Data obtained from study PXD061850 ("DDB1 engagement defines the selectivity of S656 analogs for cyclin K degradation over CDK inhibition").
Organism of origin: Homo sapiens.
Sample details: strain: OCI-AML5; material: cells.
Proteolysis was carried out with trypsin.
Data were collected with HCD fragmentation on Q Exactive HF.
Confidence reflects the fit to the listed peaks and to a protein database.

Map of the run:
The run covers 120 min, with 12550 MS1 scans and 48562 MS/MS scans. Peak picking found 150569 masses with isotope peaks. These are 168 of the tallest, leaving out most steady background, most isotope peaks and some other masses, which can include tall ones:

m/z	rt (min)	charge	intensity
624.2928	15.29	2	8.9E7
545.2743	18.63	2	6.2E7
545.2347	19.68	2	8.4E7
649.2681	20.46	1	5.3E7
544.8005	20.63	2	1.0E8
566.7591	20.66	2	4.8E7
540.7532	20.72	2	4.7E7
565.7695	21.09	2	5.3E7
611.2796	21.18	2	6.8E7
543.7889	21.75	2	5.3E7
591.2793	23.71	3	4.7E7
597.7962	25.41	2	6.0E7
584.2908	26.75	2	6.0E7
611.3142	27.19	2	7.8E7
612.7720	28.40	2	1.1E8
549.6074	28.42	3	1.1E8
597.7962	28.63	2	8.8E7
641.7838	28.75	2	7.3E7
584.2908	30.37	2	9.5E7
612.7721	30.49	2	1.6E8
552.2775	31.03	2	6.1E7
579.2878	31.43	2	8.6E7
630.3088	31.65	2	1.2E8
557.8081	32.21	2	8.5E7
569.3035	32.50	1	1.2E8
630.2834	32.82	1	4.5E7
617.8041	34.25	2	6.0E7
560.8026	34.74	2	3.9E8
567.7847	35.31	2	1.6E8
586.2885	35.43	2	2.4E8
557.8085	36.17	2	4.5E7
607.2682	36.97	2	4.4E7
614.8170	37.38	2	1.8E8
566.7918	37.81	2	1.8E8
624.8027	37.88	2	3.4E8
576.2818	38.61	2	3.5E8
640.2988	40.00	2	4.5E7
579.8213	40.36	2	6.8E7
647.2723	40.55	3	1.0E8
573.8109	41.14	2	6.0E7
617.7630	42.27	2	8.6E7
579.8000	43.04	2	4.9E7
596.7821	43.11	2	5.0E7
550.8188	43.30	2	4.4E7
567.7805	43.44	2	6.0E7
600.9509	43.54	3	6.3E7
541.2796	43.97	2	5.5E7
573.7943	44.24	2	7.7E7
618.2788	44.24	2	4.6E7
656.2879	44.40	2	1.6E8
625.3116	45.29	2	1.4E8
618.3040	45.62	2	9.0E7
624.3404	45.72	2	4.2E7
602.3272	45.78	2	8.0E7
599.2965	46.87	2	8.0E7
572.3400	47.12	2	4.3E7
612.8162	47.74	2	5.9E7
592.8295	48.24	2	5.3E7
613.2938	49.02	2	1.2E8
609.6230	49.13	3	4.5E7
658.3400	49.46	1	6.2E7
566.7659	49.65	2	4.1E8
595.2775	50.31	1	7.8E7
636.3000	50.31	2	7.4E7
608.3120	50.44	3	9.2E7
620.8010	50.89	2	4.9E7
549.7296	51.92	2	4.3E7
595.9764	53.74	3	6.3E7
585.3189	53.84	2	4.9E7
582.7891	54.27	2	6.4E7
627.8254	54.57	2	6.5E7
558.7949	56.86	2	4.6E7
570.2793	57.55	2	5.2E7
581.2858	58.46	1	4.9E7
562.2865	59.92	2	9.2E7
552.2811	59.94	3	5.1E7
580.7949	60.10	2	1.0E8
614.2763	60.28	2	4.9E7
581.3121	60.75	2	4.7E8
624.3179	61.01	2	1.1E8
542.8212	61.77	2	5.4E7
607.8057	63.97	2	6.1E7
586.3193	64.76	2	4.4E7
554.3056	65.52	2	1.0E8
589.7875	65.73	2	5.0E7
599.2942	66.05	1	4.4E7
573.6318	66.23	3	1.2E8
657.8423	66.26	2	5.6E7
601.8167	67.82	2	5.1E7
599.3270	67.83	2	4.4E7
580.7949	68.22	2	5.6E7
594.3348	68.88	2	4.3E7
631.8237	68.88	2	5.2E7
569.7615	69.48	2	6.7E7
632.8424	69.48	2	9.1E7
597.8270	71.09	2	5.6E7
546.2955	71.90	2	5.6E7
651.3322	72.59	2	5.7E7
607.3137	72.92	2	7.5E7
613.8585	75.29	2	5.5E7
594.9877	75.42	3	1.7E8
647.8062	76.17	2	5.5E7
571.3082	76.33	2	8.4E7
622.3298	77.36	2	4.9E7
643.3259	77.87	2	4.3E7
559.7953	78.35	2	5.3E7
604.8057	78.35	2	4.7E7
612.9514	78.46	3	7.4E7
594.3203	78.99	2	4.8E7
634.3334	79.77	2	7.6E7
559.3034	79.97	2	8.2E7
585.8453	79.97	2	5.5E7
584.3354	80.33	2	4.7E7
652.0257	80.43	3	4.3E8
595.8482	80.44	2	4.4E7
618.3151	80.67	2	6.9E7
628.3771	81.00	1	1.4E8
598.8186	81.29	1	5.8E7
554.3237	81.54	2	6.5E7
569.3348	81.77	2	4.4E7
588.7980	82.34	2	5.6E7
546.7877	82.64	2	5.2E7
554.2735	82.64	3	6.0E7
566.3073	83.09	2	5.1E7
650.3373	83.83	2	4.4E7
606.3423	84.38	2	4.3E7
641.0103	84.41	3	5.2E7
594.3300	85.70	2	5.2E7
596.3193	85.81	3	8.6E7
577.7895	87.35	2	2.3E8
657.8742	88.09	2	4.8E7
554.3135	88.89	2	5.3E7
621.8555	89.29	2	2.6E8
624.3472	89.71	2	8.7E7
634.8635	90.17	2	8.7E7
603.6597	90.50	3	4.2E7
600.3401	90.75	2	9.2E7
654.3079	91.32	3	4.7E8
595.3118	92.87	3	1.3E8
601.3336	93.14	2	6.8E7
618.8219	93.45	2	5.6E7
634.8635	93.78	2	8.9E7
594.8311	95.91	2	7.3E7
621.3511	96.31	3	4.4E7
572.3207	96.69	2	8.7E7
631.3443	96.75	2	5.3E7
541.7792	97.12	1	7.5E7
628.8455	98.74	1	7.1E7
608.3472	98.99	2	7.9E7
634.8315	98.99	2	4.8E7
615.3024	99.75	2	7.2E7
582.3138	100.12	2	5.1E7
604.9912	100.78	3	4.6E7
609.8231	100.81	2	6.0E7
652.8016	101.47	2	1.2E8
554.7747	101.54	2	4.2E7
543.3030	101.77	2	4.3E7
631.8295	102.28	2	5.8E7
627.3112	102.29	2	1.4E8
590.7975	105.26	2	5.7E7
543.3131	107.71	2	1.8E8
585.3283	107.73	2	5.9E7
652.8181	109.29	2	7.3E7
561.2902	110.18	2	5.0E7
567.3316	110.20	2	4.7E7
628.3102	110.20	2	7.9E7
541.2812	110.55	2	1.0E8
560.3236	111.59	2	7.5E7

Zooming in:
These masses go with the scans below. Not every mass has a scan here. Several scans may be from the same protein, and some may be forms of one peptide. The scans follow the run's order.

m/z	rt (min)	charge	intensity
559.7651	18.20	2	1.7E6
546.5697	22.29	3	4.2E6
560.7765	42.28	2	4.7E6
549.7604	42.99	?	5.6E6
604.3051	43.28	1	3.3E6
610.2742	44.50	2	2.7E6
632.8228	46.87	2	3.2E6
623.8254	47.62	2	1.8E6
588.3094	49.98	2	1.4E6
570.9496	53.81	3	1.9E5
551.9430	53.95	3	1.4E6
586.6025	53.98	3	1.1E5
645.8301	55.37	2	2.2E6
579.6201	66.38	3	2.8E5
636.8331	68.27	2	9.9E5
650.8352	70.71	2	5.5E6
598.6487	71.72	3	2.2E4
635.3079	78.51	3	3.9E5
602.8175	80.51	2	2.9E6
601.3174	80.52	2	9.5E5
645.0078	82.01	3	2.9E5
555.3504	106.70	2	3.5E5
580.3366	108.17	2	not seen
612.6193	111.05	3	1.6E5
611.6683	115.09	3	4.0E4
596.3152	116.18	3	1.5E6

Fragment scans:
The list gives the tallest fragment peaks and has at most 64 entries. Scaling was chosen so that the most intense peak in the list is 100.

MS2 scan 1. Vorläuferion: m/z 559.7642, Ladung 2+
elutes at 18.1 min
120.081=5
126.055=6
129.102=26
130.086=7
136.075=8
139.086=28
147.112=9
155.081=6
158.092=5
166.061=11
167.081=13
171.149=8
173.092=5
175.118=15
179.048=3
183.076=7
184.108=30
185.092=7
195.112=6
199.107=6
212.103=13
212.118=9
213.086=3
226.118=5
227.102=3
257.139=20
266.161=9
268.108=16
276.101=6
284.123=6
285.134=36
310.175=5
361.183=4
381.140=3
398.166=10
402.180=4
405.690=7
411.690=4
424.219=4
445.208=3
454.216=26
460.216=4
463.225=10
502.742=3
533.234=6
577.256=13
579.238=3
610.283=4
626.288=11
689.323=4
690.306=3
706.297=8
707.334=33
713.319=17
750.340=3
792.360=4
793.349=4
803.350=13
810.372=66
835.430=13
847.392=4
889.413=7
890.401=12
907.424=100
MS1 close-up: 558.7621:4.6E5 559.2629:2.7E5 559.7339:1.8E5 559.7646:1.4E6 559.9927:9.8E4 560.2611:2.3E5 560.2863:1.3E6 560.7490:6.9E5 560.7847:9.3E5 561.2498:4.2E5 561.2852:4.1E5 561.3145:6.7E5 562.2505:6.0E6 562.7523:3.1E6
Peak identities: 136.075 (Imm-Y), 158.092 (y1-NH3+), 167.081 (int PS-H2O), 175.118 (y1+), 184.108 (a2+), 185.092 (int PS), 195.112 (int PP), 212.103 (b2+), 405.690 (y8++), 445.208 (int PPSY), 454.216 (y9++), 463.225 (y5+), 502.742 (y10++), 626.288 (y6+), 713.319 (b7+), 792.360 (y8-H2O+), 793.349 (y8-NH3+), 810.372 (y8+), 889.413 (y9-H2O+), 890.401 (y9-NH3+), 907.424 (y9+)
Top hit: [+57.0215]-GPPPSYGGSSR (confidence 80%)
Protein: RNA-binding motif protein, X chromosome (RBMX, P38159) (or a close relative), if the peptide is right

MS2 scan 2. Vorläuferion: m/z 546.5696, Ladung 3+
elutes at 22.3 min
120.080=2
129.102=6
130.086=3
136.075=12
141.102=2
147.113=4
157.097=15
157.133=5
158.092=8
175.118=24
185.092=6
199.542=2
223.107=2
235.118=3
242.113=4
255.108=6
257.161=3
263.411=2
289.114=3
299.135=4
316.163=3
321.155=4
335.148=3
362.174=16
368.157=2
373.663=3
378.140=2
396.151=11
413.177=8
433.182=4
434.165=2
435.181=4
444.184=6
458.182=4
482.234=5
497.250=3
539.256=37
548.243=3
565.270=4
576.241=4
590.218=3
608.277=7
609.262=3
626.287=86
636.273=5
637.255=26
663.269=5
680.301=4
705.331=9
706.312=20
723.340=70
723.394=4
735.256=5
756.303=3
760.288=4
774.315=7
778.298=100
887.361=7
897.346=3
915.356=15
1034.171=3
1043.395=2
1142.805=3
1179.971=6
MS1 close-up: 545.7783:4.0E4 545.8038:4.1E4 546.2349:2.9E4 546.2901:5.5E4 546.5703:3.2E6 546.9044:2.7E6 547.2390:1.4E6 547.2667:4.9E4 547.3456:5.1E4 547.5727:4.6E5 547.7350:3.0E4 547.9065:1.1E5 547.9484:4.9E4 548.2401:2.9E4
Peak identities: 136.075 (Imm-Y), 157.097 (int PS-CO), 158.092 (y1-NH3+), 175.118 (y1+), 185.092 (int PS), 235.118 (int HP), 242.113 (int PSG), 289.114 (int SGGS), 299.135 (int PSGG), 321.155 (y2-NH3+), 362.174 (y7++), 396.151 (b3-NH3+), 413.177 (b3+), 458.182 (b7++), 482.234 (y4+), 539.256 (y5+), 548.243 (a4+), 576.241 (b4+), 608.277 (y6-H2O+), 609.262 (y6-NH3+), 626.287 (y6+), 663.269 (b5+), 705.331 (y7-H2O+), 706.312 (y7-NH3+), 723.340 (y7+), 760.288 (b6-H2O+), 778.298 (b6+), 887.361 (a7+), 897.346 (b7-H2O+), 915.356 (b7+)
Top hit: [+26.0157]-DRDYSDHPSGGSYR (confidence 90%)
Protein: RNA-binding motif protein, X chromosome (RBMX, P38159) (or a close relative)

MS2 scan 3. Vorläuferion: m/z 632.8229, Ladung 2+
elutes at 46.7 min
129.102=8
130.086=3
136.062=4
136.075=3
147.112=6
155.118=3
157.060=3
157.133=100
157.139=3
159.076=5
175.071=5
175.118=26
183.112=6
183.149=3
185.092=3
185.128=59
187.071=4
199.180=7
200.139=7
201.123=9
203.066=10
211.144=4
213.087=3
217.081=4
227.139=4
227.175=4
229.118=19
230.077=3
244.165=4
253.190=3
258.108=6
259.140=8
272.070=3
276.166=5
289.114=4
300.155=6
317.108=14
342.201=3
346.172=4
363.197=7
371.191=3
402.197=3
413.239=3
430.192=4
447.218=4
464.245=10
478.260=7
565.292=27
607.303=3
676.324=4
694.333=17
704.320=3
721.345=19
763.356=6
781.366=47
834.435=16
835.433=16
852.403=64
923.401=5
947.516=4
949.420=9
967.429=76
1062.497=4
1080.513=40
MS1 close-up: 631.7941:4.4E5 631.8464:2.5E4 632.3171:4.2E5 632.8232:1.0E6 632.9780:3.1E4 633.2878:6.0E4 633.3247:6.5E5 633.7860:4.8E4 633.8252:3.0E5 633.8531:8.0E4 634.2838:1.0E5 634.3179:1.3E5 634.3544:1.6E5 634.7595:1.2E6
Peak identities: 157.133 (a2+), 159.076 (int AS), 175.118 (y1+), 185.128 (b2+), 187.071 (int DA), 199.180 (int LL-CO), 201.123 (int LD-CO), 217.081 (int SE), 227.175 (int LL), 229.118 (int LD), 259.140 (y2-NH3+), 276.166 (y2+), 300.155 (int LDA), 342.201 (int LLD), 346.172 (y3-NH3+), 363.197 (y3+), 413.239 (b4+), 447.218 (y4-NH3+), 464.245 (y4+), 565.292 (y5+), 676.324 (y6-H2O+), 694.333 (y6+), 763.356 (y7-H2O+), 781.366 (y7+), 852.403 (y8+), 949.420 (y9-H2O+), 967.429 (y9+), 1062.497 (y10-H2O+), 1080.513 (y10+)
Top hit: ALLDASETTSTR (confidence 99%)
Protein: E3 ubiquitin/ISG15 ligase TRIM25 (TRIM25, Q14258)

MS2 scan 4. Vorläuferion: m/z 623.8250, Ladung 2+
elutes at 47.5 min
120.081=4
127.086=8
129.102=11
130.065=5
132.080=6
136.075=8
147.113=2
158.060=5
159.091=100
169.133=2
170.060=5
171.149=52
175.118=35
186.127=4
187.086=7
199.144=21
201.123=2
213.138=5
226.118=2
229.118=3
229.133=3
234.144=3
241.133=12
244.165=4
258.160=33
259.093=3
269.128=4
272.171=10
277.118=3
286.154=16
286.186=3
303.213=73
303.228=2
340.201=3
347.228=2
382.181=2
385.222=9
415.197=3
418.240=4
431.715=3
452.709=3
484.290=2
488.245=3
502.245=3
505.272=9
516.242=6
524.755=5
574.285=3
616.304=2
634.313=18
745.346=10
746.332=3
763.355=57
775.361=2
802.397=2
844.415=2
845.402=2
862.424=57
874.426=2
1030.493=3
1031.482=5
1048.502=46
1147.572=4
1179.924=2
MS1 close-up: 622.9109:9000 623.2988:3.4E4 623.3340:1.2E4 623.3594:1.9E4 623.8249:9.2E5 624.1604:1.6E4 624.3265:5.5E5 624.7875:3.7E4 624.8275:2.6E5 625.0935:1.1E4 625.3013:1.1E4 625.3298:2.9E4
Peak identities: 159.091 (Imm-W), 171.149 (a2+), 175.118 (y1+), 199.144 (b2+), 201.123 (int VE-CO), 229.118 (int VE), 258.160 (int VW-CO), 259.093 (int EE), 286.154 (int VW), 286.186 (y2-NH3+), 303.213 (y2+), 382.181 (y6++), 385.222 (b3+), 415.197 (int WVE), 418.240 (y3+), 431.715 (y7++), 484.290 (b4+), 488.245 (y4-NH3+), 505.272 (y4+), 516.242 (y8-NH3++), 524.755 (y8++), 574.285 (y9++), 616.304 (y5-H2O+), 634.313 (y5+), 745.346 (y6-H2O+), 746.332 (y6-NH3+), 763.355 (y6+), 844.415 (y7-H2O+), 845.402 (y7-NH3+), 862.424 (y7+), 1030.493 (y8-H2O+), 1031.482 (y8-NH3+), 1048.502 (y8+), 1147.572 (y9+)
Top hit: VVWVEESDKR (confidence 99%)
Protein: ATP-dependent RNA helicase DDX3X (DDX3X, O00571)

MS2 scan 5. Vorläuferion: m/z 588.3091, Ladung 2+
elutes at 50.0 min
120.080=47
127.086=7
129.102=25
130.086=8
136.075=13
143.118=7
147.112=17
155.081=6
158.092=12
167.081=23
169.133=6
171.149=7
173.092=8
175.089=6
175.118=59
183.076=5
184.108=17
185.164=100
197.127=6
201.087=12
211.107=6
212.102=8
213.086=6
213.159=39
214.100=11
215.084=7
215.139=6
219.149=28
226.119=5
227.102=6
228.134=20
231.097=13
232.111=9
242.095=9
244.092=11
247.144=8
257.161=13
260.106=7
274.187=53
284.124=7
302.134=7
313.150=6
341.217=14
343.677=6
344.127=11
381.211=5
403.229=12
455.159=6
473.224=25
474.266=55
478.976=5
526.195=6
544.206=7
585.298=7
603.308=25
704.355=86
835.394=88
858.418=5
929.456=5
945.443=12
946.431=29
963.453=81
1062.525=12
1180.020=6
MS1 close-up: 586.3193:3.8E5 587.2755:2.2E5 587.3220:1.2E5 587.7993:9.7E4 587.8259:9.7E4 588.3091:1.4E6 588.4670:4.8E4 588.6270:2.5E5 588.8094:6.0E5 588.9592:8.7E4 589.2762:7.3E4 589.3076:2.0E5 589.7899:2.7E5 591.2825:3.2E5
Peak identities: 158.092 (y1-NH3+), 173.092 (int EA-CO), 175.118 (y1+), 183.076 (int EA-H2O), 185.164 (a2+), 201.087 (int EA), 213.086 (int TE-H2O), 213.159 (b2+), 228.134 (int VQ), 231.097 (int TE), 232.111 (int QM-CO), 257.161 (y2-NH3+), 260.106 (int QM), 274.187 (y2+), 284.124 (int TEA-H2O), 302.134 (int TEA), 341.217 (b3+), 343.677 (y6-H2O++), 403.229 (y3+), 473.224 (y8-H2O++), 474.266 (y4+), 585.298 (y5-H2O+), 603.308 (y5+), 704.355 (y6+), 835.394 (y7+), 945.443 (y8-H2O+), 946.431 (y8-NH3+), 963.453 (y8+), 1062.525 (y9+)
Top hit: IVQMTEAEVR (confidence 99%)
Protein: Serine/threonine-protein phosphatase PP1-beta catalytic subunit (PPP1CB, P62140)

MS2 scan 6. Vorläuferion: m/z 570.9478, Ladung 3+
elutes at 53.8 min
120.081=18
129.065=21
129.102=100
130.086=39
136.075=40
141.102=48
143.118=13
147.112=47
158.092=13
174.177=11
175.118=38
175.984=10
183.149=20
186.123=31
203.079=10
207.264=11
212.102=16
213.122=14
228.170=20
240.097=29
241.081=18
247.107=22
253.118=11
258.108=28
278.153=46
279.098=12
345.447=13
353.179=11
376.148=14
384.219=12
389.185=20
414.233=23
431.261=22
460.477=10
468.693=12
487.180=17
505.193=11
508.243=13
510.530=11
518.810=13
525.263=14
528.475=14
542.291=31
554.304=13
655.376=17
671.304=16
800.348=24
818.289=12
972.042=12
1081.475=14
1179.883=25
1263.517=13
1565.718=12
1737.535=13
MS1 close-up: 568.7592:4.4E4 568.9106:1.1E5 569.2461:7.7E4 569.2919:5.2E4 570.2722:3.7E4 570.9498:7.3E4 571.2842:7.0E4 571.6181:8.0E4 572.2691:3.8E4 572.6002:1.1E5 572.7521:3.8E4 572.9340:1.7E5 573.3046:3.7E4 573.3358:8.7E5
Peak identities: 129.102 (y1-H2O+), 130.086 (y1-NH3+), 136.075 (Imm-Y), 147.112 (y1+), 186.123 (b1+), 278.153 (y2+), 389.185 (y3-H2O+), 414.233 (b3+), 508.243 (y4+), 525.263 (b4-NH3+), 542.291 (b4+), 655.376 (b5+), 671.304 (y5+), 800.348 (y6+)
Top hit: [+57.0215]-KVEQLQQEYTEMK (confidence 35%)
Protein: E3 ubiquitin/ISG15 ligase TRIM25 (TRIM25, Q14258), if the peptide is right

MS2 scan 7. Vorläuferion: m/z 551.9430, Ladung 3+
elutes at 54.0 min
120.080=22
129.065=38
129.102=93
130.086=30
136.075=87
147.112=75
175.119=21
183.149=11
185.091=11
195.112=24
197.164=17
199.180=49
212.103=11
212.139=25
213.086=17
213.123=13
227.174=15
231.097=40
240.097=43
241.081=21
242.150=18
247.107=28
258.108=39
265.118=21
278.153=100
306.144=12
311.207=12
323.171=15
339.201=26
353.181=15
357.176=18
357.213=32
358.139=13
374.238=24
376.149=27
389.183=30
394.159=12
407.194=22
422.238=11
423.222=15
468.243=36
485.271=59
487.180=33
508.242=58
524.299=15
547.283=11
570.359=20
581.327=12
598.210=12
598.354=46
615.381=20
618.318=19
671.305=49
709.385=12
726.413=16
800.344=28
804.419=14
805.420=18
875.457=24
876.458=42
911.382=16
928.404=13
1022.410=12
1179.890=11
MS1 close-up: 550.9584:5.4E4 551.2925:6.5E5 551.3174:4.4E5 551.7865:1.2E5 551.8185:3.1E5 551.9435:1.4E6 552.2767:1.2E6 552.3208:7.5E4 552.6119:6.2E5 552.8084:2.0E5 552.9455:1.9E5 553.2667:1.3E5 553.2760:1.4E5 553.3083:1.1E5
Peak identities: 129.102 (y1-H2O+), 130.086 (y1-NH3+), 136.075 (Imm-Y), 147.112 (y1+), 213.086 (int TE-H2O), 231.097 (int TE), 240.097 (int EQ-H2O), 242.150 (int QL), 247.107 (int YT-H2O), 258.108 (int EQ), 265.118 (int YT), 278.153 (y2+), 339.201 (b3-H2O+), 357.176 (int VEQ), 357.213 (b3+), 376.149 (int EYT-H2O), 389.183 (y3-H2O+), 394.159 (int EYT), 407.194 (y3+), 468.243 (b4-NH3+), 485.271 (b4+), 508.242 (y4+), 570.359 (a5+), 581.327 (b5-NH3+), 598.354 (b5+), 671.305 (y5+), 709.385 (b6-NH3+), 726.413 (b6+), 800.344 (y6+), 911.382 (y7-NH3+), 928.404 (y7+)
Top hit: KVEQLQQEYTEMK (confidence 99%)
Protein: E3 ubiquitin/ISG15 ligase TRIM25 (TRIM25, Q14258)

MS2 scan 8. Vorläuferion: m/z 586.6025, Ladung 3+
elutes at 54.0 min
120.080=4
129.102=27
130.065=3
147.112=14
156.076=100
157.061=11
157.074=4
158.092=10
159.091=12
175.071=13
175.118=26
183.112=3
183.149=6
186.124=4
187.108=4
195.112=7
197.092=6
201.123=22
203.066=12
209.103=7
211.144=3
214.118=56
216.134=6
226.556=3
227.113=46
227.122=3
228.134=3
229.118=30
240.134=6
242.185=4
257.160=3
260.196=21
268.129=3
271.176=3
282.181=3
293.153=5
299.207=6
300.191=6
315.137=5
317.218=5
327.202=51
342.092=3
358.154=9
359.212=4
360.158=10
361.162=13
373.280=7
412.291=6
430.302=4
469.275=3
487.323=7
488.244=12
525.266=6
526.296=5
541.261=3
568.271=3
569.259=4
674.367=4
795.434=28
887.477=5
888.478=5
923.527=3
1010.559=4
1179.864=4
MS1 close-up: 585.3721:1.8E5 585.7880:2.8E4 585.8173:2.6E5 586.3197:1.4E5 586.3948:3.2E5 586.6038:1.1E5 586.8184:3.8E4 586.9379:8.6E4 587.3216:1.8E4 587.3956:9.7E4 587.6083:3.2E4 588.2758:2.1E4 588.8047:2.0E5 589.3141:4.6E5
Peak identities: 158.092 (y1-NH3+), 159.091 (Imm-W), 175.071 (a2+), 175.118 (y1+), 203.066 (b2+), 293.153 (y5++), 488.244 (y4+), 568.271 (y5-NH3+), 795.434 (y7+), 923.527 (y8+), 1010.559 (y9+)
Top hit: SDEDDWSKPLPPSER (confidence 99%)
Protein: ATP-dependent RNA helicase DDX3X (DDX3X, O00571)

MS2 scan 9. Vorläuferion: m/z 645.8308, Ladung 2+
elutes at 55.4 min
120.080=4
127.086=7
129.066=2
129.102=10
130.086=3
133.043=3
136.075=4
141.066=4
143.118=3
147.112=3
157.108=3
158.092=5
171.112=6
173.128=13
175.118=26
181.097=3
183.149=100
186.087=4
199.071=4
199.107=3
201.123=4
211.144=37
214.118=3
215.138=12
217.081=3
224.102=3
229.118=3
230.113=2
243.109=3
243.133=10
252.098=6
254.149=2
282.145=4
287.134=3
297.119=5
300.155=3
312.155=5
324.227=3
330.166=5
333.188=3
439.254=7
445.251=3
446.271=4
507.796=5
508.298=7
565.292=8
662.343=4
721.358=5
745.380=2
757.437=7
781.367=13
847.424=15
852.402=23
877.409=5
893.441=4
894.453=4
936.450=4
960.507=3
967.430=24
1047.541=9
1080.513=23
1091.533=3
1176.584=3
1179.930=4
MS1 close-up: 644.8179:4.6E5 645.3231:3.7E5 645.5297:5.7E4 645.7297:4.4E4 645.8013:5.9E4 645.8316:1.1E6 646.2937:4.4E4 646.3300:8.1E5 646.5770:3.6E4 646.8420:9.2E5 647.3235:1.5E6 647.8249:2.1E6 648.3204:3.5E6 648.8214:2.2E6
Against scan 3, this peptide measures about 26.02 Da heavier. Shared peaks include that scan's y1+, y5+, y7+, y8+, y9+ and y10+. Shifted by that mass: that scan's b2+ to 211.144, b4+ to 439.254.
Peak identities: 157.108 (y1-H2O+), 158.092 (y1-NH3+), 175.118 (y1+), 183.149 (a2+), 199.071 (int SE-H2O), 201.123 (int LD-CO), 211.144 (b2+), 217.081 (int SE), 229.118 (int LD), 300.155 (int LDA), 324.227 (b3+), 439.254 (b4+), 565.292 (y5+), 781.367 (y7+), 852.402 (y8+), 967.430 (y9+), 1080.513 (y10+)
Top hit: [+26.0157]-ALLDASETTSTR (confidence 85%)
Protein: E3 ubiquitin/ISG15 ligase TRIM25 (TRIM25, Q14258)

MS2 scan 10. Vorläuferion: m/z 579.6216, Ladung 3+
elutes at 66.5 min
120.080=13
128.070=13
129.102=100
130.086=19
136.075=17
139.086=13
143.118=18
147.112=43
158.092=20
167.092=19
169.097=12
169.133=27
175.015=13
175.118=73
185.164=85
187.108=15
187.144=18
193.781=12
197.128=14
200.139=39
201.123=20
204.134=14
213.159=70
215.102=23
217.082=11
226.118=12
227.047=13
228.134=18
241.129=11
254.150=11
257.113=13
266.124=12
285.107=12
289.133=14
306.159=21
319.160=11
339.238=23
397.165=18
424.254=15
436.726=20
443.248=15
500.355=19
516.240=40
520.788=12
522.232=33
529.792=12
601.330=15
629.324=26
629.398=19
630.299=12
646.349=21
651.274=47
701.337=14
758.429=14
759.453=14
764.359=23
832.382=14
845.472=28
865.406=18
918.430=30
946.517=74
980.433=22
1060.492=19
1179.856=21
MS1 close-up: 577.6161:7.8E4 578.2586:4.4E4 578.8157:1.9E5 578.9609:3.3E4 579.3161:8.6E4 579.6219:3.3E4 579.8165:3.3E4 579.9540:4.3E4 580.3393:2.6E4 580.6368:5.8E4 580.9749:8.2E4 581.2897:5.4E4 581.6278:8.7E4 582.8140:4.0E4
Peak identities: 158.092 (y1-NH3+), 175.118 (y1+), 241.129 (b2-NH3+), 289.133 (y2-NH3+), 306.159 (y2+), 436.726 (b7++), 516.240 (b4+), 522.232 (y4+), 601.330 (a5+), 629.324 (b5+), 651.274 (y5+), 764.359 (y6+), 865.406 (y7+), 980.433 (y8+)
Top hit: TREELKDTLESEMR (confidence 99%)
Protein: DnaJ homolog subfamily C member 13 (DNAJC13, O75165)

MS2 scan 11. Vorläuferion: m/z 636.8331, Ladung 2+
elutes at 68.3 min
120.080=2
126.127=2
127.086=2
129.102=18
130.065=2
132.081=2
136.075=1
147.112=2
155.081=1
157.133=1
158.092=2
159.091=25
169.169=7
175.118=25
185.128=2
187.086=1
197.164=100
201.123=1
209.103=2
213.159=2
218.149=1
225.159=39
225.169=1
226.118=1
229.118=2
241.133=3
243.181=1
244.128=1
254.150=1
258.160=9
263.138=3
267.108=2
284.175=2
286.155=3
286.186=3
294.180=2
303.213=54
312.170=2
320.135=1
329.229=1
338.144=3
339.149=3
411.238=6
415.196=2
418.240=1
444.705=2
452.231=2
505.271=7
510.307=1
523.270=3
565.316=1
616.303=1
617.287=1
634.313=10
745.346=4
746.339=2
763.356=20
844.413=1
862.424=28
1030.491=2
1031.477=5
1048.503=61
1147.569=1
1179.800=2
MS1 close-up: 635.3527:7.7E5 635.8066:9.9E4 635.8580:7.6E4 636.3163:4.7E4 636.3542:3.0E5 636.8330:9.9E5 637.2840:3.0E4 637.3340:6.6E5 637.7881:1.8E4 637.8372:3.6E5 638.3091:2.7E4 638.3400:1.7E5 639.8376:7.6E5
Compared with scan 4, this peptide measures about 26.02 Da heavier. Shared peaks include scan 4's y2+, y3+, y4+, y5+, y6+, y7+, y8+ and y9+. Moved by the same mass: that scan's b2+ to 225.159, b3+ to 411.238, b4+ to 510.307.
Peak identities: 158.092 (y1-NH3+), 159.091 (Imm-W), 175.118 (y1+), 197.164 (a2+), 201.123 (int VE-CO), 225.159 (b2+), 229.118 (int VE), 244.128 (int DK), 258.160 (int VW-CO), 286.155 (int VW), 286.186 (y2-NH3+), 303.213 (y2+), 411.238 (b3+), 415.196 (int WVE), 418.240 (y3+), 505.271 (y4+), 510.307 (b4+), 616.303 (y5-H2O+), 617.287 (y5-NH3+), 634.313 (y5+), 745.346 (y6-H2O+), 763.356 (y6+), 844.413 (y7-H2O+), 862.424 (y7+), 1030.491 (y8-H2O+), 1031.477 (y8-NH3+), 1048.503 (y8+), 1147.569 (y9+)
Top hit: [+26.0157]-VVWVEESDKR (confidence 85%)
Protein: ATP-dependent RNA helicase DDX3X (DDX3X, O00571)

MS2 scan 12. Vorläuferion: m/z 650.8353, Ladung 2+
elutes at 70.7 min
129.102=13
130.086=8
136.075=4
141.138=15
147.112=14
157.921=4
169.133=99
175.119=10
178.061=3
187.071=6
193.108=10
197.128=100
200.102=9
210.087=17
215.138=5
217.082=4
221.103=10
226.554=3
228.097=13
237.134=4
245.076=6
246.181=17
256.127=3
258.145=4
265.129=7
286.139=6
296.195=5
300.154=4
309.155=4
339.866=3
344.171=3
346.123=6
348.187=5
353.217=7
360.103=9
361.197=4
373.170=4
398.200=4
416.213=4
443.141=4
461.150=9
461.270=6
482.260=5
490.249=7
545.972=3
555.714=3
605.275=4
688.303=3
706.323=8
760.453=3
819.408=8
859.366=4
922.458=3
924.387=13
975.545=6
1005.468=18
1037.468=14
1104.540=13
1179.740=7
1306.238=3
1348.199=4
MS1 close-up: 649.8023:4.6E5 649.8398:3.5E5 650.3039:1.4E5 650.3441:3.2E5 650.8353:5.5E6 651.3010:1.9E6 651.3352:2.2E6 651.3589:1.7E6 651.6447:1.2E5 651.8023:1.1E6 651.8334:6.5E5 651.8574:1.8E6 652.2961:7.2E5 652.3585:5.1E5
Peak identities: 129.102 (y1-H2O+), 130.086 (y1-NH3+), 147.112 (y1+), 169.133 (a2+), 187.071 (int GE), 197.128 (b2+), 215.138 (int LT), 217.082 (int TD), 245.076 (int DE), 246.181 (y2+), 286.139 (int VGE), 296.195 (b3+), 300.154 (int GEL), 346.123 (int TDE), 353.217 (b4+), 360.103 (int DED), 461.150 (int TDED), 482.260 (b5+), 490.249 (y4+), 605.275 (y5+), 706.323 (y6+), 819.408 (y7+), 1005.468 (y9+), 1037.468 (b10-H2O+), 1104.540 (y10+)
Top hit: [+26.0157]-VAVGELTDEDVK (confidence 85%)
Protein: DNA replication licensing factor MCM2 (MCM2, P49736)

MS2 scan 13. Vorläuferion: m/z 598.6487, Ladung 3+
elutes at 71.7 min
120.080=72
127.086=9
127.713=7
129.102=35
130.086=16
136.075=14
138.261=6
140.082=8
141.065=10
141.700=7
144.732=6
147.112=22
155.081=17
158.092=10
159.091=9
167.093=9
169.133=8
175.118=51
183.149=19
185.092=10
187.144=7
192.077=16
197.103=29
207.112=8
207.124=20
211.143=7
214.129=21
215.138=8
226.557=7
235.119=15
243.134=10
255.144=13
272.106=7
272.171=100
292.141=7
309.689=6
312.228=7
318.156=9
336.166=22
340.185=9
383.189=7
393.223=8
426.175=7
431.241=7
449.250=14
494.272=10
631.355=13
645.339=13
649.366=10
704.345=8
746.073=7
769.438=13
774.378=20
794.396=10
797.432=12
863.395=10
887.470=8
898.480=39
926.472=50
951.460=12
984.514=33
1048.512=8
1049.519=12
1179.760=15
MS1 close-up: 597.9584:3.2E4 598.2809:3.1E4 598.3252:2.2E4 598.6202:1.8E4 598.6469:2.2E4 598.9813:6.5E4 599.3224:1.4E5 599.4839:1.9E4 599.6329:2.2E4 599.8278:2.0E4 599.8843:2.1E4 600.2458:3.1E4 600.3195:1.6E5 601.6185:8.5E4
Peak identities: 120.080 (Imm-F), 158.092 (y1-NH3+), 175.118 (y1+), 207.124 (a2+), 235.119 (b2+), 318.156 (b3-H2O+), 336.166 (b3+), 393.223 (y3+), 431.241 (b4-H2O+), 449.250 (b4+), 494.272 (y4+), 631.355 (b6-H2O+), 649.366 (b6+), 951.460 (y9+), 1048.512 (y10+)
Top hit: [+26.0157]-AHTLLSPPSANNATFAR (confidence 85%)
Protein: DNA polymerase delta subunit 2 (POLD2, P49005)

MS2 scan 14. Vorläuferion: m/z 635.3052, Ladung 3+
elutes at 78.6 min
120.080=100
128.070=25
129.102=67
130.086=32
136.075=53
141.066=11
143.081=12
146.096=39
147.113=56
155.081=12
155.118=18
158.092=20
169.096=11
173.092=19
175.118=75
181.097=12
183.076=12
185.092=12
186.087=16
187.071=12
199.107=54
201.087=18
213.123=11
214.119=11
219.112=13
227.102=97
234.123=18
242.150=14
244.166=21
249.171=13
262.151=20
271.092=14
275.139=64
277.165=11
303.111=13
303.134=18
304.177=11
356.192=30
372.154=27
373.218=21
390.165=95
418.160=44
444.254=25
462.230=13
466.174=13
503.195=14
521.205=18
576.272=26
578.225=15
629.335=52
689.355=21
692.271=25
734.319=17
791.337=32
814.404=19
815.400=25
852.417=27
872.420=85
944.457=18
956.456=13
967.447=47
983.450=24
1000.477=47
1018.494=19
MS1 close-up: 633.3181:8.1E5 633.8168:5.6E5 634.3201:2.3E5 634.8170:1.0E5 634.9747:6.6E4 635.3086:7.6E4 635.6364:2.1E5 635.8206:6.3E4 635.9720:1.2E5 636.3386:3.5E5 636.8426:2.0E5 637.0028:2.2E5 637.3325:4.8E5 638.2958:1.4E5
Peak identities: 128.070 (a1+), 136.075 (Imm-Y), 158.092 (y1-NH3+), 169.096 (int AP), 175.118 (y1+), 186.087 (int QG), 187.071 (int GE), 199.107 (a2+), 214.119 (y4-NH3++), 227.102 (b2+), 242.150 (int LQ), 303.111 (int MGN), 356.192 (y3-NH3+), 372.154 (b3-H2O+), 373.218 (y3+), 390.165 (b3+), 444.254 (y4+), 466.174 (int YMGN), 503.195 (b4-H2O+), 521.205 (b4+), 578.225 (b5+), 629.335 (y6+), 692.271 (b6+), 791.337 (b7+), 815.400 (y8+), 872.420 (y9+), 983.450 (y10-NH3+), 1000.477 (y10+)
Top hit: [+26.0157]-EAYMGNVLQGGEGQAPTR (confidence 80%)
Protein: Acetyl-CoA acetyltransferase, mitochondrial (ACAT1, P24752), if the peptide is right

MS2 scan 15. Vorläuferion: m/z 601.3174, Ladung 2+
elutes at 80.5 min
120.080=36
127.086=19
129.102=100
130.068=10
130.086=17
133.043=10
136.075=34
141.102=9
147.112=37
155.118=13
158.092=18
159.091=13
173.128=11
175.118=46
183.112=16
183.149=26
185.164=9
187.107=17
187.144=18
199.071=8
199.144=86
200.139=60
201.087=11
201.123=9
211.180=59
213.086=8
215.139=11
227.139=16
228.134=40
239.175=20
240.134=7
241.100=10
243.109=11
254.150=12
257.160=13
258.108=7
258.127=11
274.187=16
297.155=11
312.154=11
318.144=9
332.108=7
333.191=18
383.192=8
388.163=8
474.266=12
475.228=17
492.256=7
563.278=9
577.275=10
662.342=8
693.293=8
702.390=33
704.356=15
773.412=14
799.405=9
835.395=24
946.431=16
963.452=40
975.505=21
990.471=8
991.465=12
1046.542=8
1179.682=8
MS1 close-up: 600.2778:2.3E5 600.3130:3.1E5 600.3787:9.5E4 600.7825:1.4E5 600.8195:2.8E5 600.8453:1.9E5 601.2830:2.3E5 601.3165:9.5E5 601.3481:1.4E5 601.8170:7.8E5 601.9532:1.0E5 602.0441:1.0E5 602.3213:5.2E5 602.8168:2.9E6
Relative to scan 5, the neutral mass is about 26.02 Da heavier. Shared peaks include scan 5's y1+, y2+, y4+, y6+, y7+ and y8+. Moved by the same mass: scan 5's b2+ to 239.175.
Peak identities: 158.092 (y1-NH3+), 175.118 (y1+), 211.180 (a2+), 239.175 (b2+), 257.160 (y2-NH3+), 274.187 (y2+), 474.266 (y4+), 704.356 (y6+), 799.405 (b7+), 835.395 (y7+), 946.431 (y8-NH3+), 963.452 (y8+)
Top hit: [+26.0157]-IVQMTEAEVR (confidence 80%)
Protein: Serine/threonine-protein phosphatase PP1-beta catalytic subunit (PPP1CB, P62140), if the peptide is right

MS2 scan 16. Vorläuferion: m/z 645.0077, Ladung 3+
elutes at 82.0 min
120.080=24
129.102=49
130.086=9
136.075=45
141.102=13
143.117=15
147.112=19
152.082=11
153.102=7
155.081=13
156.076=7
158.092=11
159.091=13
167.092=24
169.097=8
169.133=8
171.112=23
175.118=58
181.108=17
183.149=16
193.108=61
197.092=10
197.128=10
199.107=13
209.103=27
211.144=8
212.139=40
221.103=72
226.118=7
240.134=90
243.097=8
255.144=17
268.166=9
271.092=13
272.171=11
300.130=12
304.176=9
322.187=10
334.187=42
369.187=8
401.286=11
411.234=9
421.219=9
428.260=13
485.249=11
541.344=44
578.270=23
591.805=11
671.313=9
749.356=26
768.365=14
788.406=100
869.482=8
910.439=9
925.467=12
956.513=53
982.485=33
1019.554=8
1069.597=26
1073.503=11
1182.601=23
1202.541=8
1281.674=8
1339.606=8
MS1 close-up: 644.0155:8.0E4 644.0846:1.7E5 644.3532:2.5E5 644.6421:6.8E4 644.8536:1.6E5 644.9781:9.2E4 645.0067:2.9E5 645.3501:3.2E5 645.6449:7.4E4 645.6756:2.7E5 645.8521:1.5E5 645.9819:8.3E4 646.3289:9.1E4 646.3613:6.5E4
Peak identities: 158.092 (y1-NH3+), 175.118 (y1+), 212.139 (a2+), 240.134 (b2+), 268.166 (int PIG), 300.130 (int NGGA), 578.270 (y6+), 591.805 (y12++), 788.406 (y8+), 925.467 (y9+), 982.485 (y10+), 1182.601 (y12+), 1281.674 (y13+)
Top hit: [+26.0157]-VNINGGAVSLGHPIGMSGAR (confidence 40%)
Protein: Acetyl-CoA acetyltransferase, mitochondrial (ACAT1, P24752), if the peptide is right

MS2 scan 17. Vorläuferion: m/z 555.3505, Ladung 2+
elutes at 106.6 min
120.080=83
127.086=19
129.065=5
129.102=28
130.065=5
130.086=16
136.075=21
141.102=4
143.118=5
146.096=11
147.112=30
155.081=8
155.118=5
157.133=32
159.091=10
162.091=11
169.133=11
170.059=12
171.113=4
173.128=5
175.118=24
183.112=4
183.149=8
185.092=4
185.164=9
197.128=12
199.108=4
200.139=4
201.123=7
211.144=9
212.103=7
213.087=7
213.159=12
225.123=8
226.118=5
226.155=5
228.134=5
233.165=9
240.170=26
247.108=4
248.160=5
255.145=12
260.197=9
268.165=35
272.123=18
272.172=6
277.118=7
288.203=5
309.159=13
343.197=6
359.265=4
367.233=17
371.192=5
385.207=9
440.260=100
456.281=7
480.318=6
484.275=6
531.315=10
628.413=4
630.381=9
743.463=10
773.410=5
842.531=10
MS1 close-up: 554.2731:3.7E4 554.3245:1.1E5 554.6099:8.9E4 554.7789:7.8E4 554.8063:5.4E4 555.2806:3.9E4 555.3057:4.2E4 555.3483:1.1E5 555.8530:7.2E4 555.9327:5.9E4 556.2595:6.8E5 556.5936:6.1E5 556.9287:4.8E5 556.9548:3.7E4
Peak identities: 129.102 (y1-H2O+), 130.086 (y1-NH3+), 147.112 (y1+), 240.170 (a2+), 260.197 (y2+), 268.165 (b2+), 272.123 (int VGD), 359.265 (y3+), 367.233 (b3+), 371.192 (int VGDV), 385.207 (int LVGD), 456.281 (y4-H2O+), 480.318 (b4+), 531.315 (y5+), 630.381 (y6+), 743.463 (y7+), 842.531 (y8+)
Top hit: [+26.0157]-LQVLVGDVLK (confidence 90%)
Protein: Dimethyladenosine transferase (DIMT1, Q9UNQ2)

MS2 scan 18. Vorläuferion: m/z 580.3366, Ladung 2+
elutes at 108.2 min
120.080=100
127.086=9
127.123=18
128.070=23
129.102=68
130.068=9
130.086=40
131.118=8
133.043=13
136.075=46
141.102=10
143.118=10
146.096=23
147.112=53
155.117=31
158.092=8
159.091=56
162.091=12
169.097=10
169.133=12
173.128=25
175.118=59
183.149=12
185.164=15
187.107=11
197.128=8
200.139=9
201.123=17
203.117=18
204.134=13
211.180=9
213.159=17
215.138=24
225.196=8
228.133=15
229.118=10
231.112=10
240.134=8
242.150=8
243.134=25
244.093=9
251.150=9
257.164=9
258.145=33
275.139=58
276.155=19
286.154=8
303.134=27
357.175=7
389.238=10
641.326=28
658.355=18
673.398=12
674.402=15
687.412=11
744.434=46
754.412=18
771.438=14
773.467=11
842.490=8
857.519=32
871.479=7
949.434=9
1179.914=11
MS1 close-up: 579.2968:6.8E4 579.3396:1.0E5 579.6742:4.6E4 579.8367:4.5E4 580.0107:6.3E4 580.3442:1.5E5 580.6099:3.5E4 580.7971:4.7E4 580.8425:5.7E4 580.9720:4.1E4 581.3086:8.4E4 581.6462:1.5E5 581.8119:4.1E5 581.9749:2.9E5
Peak identities: 120.080 (Imm-F), 127.123 (a1+), 129.102 (y1-H2O+), 130.086 (y1-NH3+), 147.112 (y1+), 155.117 (b1+), 258.145 (y2-H2O+), 276.155 (y2+), 357.175 (int LEN), 389.238 (y3+), 641.326 (b5-NH3+), 658.355 (b5+), 754.412 (b6-NH3+), 771.438 (b6+)
Top hit: [+26.0157]-KFLENLLEK (confidence 65%)
Protein: DnaJ homolog subfamily C member 13 (DNAJC13, O75165), if the peptide is right

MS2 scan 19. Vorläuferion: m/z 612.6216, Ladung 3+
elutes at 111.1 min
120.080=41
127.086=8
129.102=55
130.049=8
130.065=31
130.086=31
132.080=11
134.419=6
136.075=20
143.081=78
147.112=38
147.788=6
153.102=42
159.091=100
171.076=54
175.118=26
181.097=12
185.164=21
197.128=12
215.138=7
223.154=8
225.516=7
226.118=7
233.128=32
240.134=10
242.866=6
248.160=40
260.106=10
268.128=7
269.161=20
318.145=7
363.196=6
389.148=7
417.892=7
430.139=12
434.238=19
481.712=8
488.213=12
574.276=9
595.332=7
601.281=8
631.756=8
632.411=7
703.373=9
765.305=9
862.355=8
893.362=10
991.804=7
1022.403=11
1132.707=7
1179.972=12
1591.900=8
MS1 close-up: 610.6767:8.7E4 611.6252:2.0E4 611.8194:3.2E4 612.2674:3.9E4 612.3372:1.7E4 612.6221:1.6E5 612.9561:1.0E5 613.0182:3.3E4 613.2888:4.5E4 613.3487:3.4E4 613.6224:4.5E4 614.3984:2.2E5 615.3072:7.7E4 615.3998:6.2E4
Peak identities: 120.080 (Imm-F), 129.102 (y1-H2O+), 130.086 (y1-NH3+), 136.075 (Imm-Y), 143.081 (a2+), 147.112 (y1+), 159.091 (Imm-W), 171.076 (b2+), 240.134 (a3+), 248.160 (y2+), 260.106 (int MQ), 268.128 (b3+), 318.145 (int GPY), 389.148 (int EMQ), 434.238 (y3+), 488.213 (b5+), 601.281 (y9++)
Top hit: [+26.0157]-SGPYGFHEMQELWTK (confidence 90%)
Protein: DnaJ homolog subfamily C member 13 (DNAJC13, O75165)

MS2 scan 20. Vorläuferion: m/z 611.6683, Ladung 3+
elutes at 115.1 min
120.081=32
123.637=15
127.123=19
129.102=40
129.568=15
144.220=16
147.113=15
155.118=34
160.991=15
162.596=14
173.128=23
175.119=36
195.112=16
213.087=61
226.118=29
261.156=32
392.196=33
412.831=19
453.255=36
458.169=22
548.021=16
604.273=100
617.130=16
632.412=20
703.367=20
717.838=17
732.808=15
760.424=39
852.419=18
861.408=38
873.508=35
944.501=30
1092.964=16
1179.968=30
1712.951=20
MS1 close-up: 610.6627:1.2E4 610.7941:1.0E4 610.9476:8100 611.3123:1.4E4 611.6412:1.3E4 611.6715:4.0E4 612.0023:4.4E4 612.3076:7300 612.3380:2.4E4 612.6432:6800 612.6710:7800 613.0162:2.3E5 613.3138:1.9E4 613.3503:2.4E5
Peak identities: 127.123 (a1+), 129.102 (y1-H2O+), 147.113 (y1+), 155.118 (b1+), 261.156 (y2+), 392.196 (y3+), 458.169 (int PDMN), 604.273 (y5+), 760.424 (b6+), 861.408 (y8+), 873.508 (b7+)
Top hit: [+26.0157]-KLYESLLVGSLPDMNK (confidence 80%)
Protein: Glycogen [starch] synthase, muscle (GYS1, P13807), if the peptide is right

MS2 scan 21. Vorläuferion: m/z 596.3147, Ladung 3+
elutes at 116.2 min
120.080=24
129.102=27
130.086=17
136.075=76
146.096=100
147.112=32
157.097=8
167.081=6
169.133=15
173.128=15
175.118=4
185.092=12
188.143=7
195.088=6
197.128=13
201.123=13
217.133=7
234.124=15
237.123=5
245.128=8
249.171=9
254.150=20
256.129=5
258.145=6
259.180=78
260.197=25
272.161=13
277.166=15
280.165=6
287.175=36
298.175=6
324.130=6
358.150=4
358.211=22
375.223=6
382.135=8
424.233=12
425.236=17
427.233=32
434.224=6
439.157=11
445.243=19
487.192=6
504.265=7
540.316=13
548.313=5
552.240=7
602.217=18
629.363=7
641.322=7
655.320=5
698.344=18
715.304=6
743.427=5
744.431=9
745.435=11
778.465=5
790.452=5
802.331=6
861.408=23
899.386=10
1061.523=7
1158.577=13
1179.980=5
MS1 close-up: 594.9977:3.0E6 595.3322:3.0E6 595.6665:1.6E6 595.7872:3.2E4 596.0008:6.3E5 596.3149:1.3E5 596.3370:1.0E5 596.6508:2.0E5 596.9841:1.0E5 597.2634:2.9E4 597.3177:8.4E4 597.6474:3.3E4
Peak identities: 120.080 (Imm-F), 129.102 (y1-H2O+), 130.086 (y1-NH3+), 136.075 (Imm-Y), 147.112 (y1+), 157.097 (int PS-CO), 167.081 (int PS-H2O), 173.128 (int SI-CO), 185.092 (int PS), 195.088 (int GH), 201.123 (int SI), 254.150 (int ASI-H2O), 256.129 (int APS), 259.180 (a2+), 260.197 (y2+), 272.161 (int ASI), 280.165 (int PSI-H2O), 287.175 (b2+), 298.175 (int PSI), 324.130 (int GHE), 358.150 (int YGH), 358.211 (b3+), 375.223 (y3+), 382.135 (int HED), 427.233 (b4-H2O+), 439.157 (int GHED), 445.243 (b4+), 487.192 (int YGHE), 504.265 (y4+), 540.316 (b5-H2O+), 629.363 (b6+), 641.322 (y5+), 655.320 (int PSIYGH), 698.344 (y6+), 861.408 (y7+), 1061.523 (y9+), 1158.577 (y10+)
Top hit: [+26.0157]-IFASIAPSIYGHEDIK (confidence 90%)
Protein: DNA replication licensing factor MCM2 (MCM2, P49736)

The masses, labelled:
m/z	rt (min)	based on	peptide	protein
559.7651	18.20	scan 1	[+57.0215]-GPPPSYGGSSR (uncertain)	RBMX (or a close relative), if the peptide is right
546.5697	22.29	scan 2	[+26.0157]-DRDYSDHPSGGSYR	RBMX (or a close relative)
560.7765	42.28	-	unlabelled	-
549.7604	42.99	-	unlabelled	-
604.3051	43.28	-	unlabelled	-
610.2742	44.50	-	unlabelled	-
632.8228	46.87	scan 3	ALLDASETTSTR	TRIM25
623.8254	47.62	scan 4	VVWVEESDKR	DDX3X
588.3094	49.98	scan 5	IVQMTEAEVR	PPP1CB
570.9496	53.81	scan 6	[+57.0215]-KVEQLQQEYTEMK (only a guess)	TRIM25, if the peptide is right
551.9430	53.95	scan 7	KVEQLQQEYTEMK	TRIM25
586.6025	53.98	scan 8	SDEDDWSKPLPPSER	DDX3X
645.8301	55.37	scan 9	[+26.0157]-ALLDASETTSTR	TRIM25
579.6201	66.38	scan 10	TREELKDTLESEMR	DNAJC13
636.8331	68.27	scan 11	[+26.0157]-VVWVEESDKR	DDX3X
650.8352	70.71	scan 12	[+26.0157]-VAVGELTDEDVK	MCM2
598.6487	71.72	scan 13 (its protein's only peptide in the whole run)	[+26.0157]-AHTLLSPPSANNATFAR	POLD2 (rests on one peptide)
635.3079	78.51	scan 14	[+26.0157]-EAYMGNVLQGGEGQAPTR (uncertain)	ACAT1, if the peptide is right
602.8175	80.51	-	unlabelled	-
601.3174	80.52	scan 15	[+26.0157]-IVQMTEAEVR (uncertain)	PPP1CB, if the peptide is right
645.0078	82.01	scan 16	[+26.0157]-VNINGGAVSLGHPIGMSGAR (only a guess)	ACAT1, if the peptide is right
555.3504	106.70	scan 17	[+26.0157]-LQVLVGDVLK	DIMT1
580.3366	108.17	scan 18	[+26.0157]-KFLENLLEK (uncertain)	DNAJC13, if the peptide is right
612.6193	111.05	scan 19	[+26.0157]-SGPYGFHEMQELWTK	DNAJC13
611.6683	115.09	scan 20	[+26.0157]-KLYESLLVGSLPDMNK (uncertain)	GYS1, if the peptide is right
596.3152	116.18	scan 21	[+26.0157]-IFASIAPSIYGHEDIK	MCM2

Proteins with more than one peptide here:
- Scans 3, 7 and 9: 2 peptides of E3 ubiquitin/ISG15 ligase TRIM25 (TRIM25, Q14258). These scans cover residues 237-261 of its 630 residues. Scan 6 may belong here too.
- Scans 4, 8 and 11: 2 peptides of ATP-dependent RNA helicase DDX3X (DDX3X, O00571). These scans cover residues 131-145 and 419-428 of its 662 residues.
- Scans 10 and 19: 2 peptides of DnaJ homolog subfamily C member 13 (DNAJC13, O75165). These scans cover residues 780-793 and 986-1000 of its 2243 residues. Scan 18 may belong here too.
- Scans 12 and 21: 2 peptides of DNA replication licensing factor MCM2 (MCM2, P49736). These scans cover residues 451-462 and 477-492 of its 904 residues.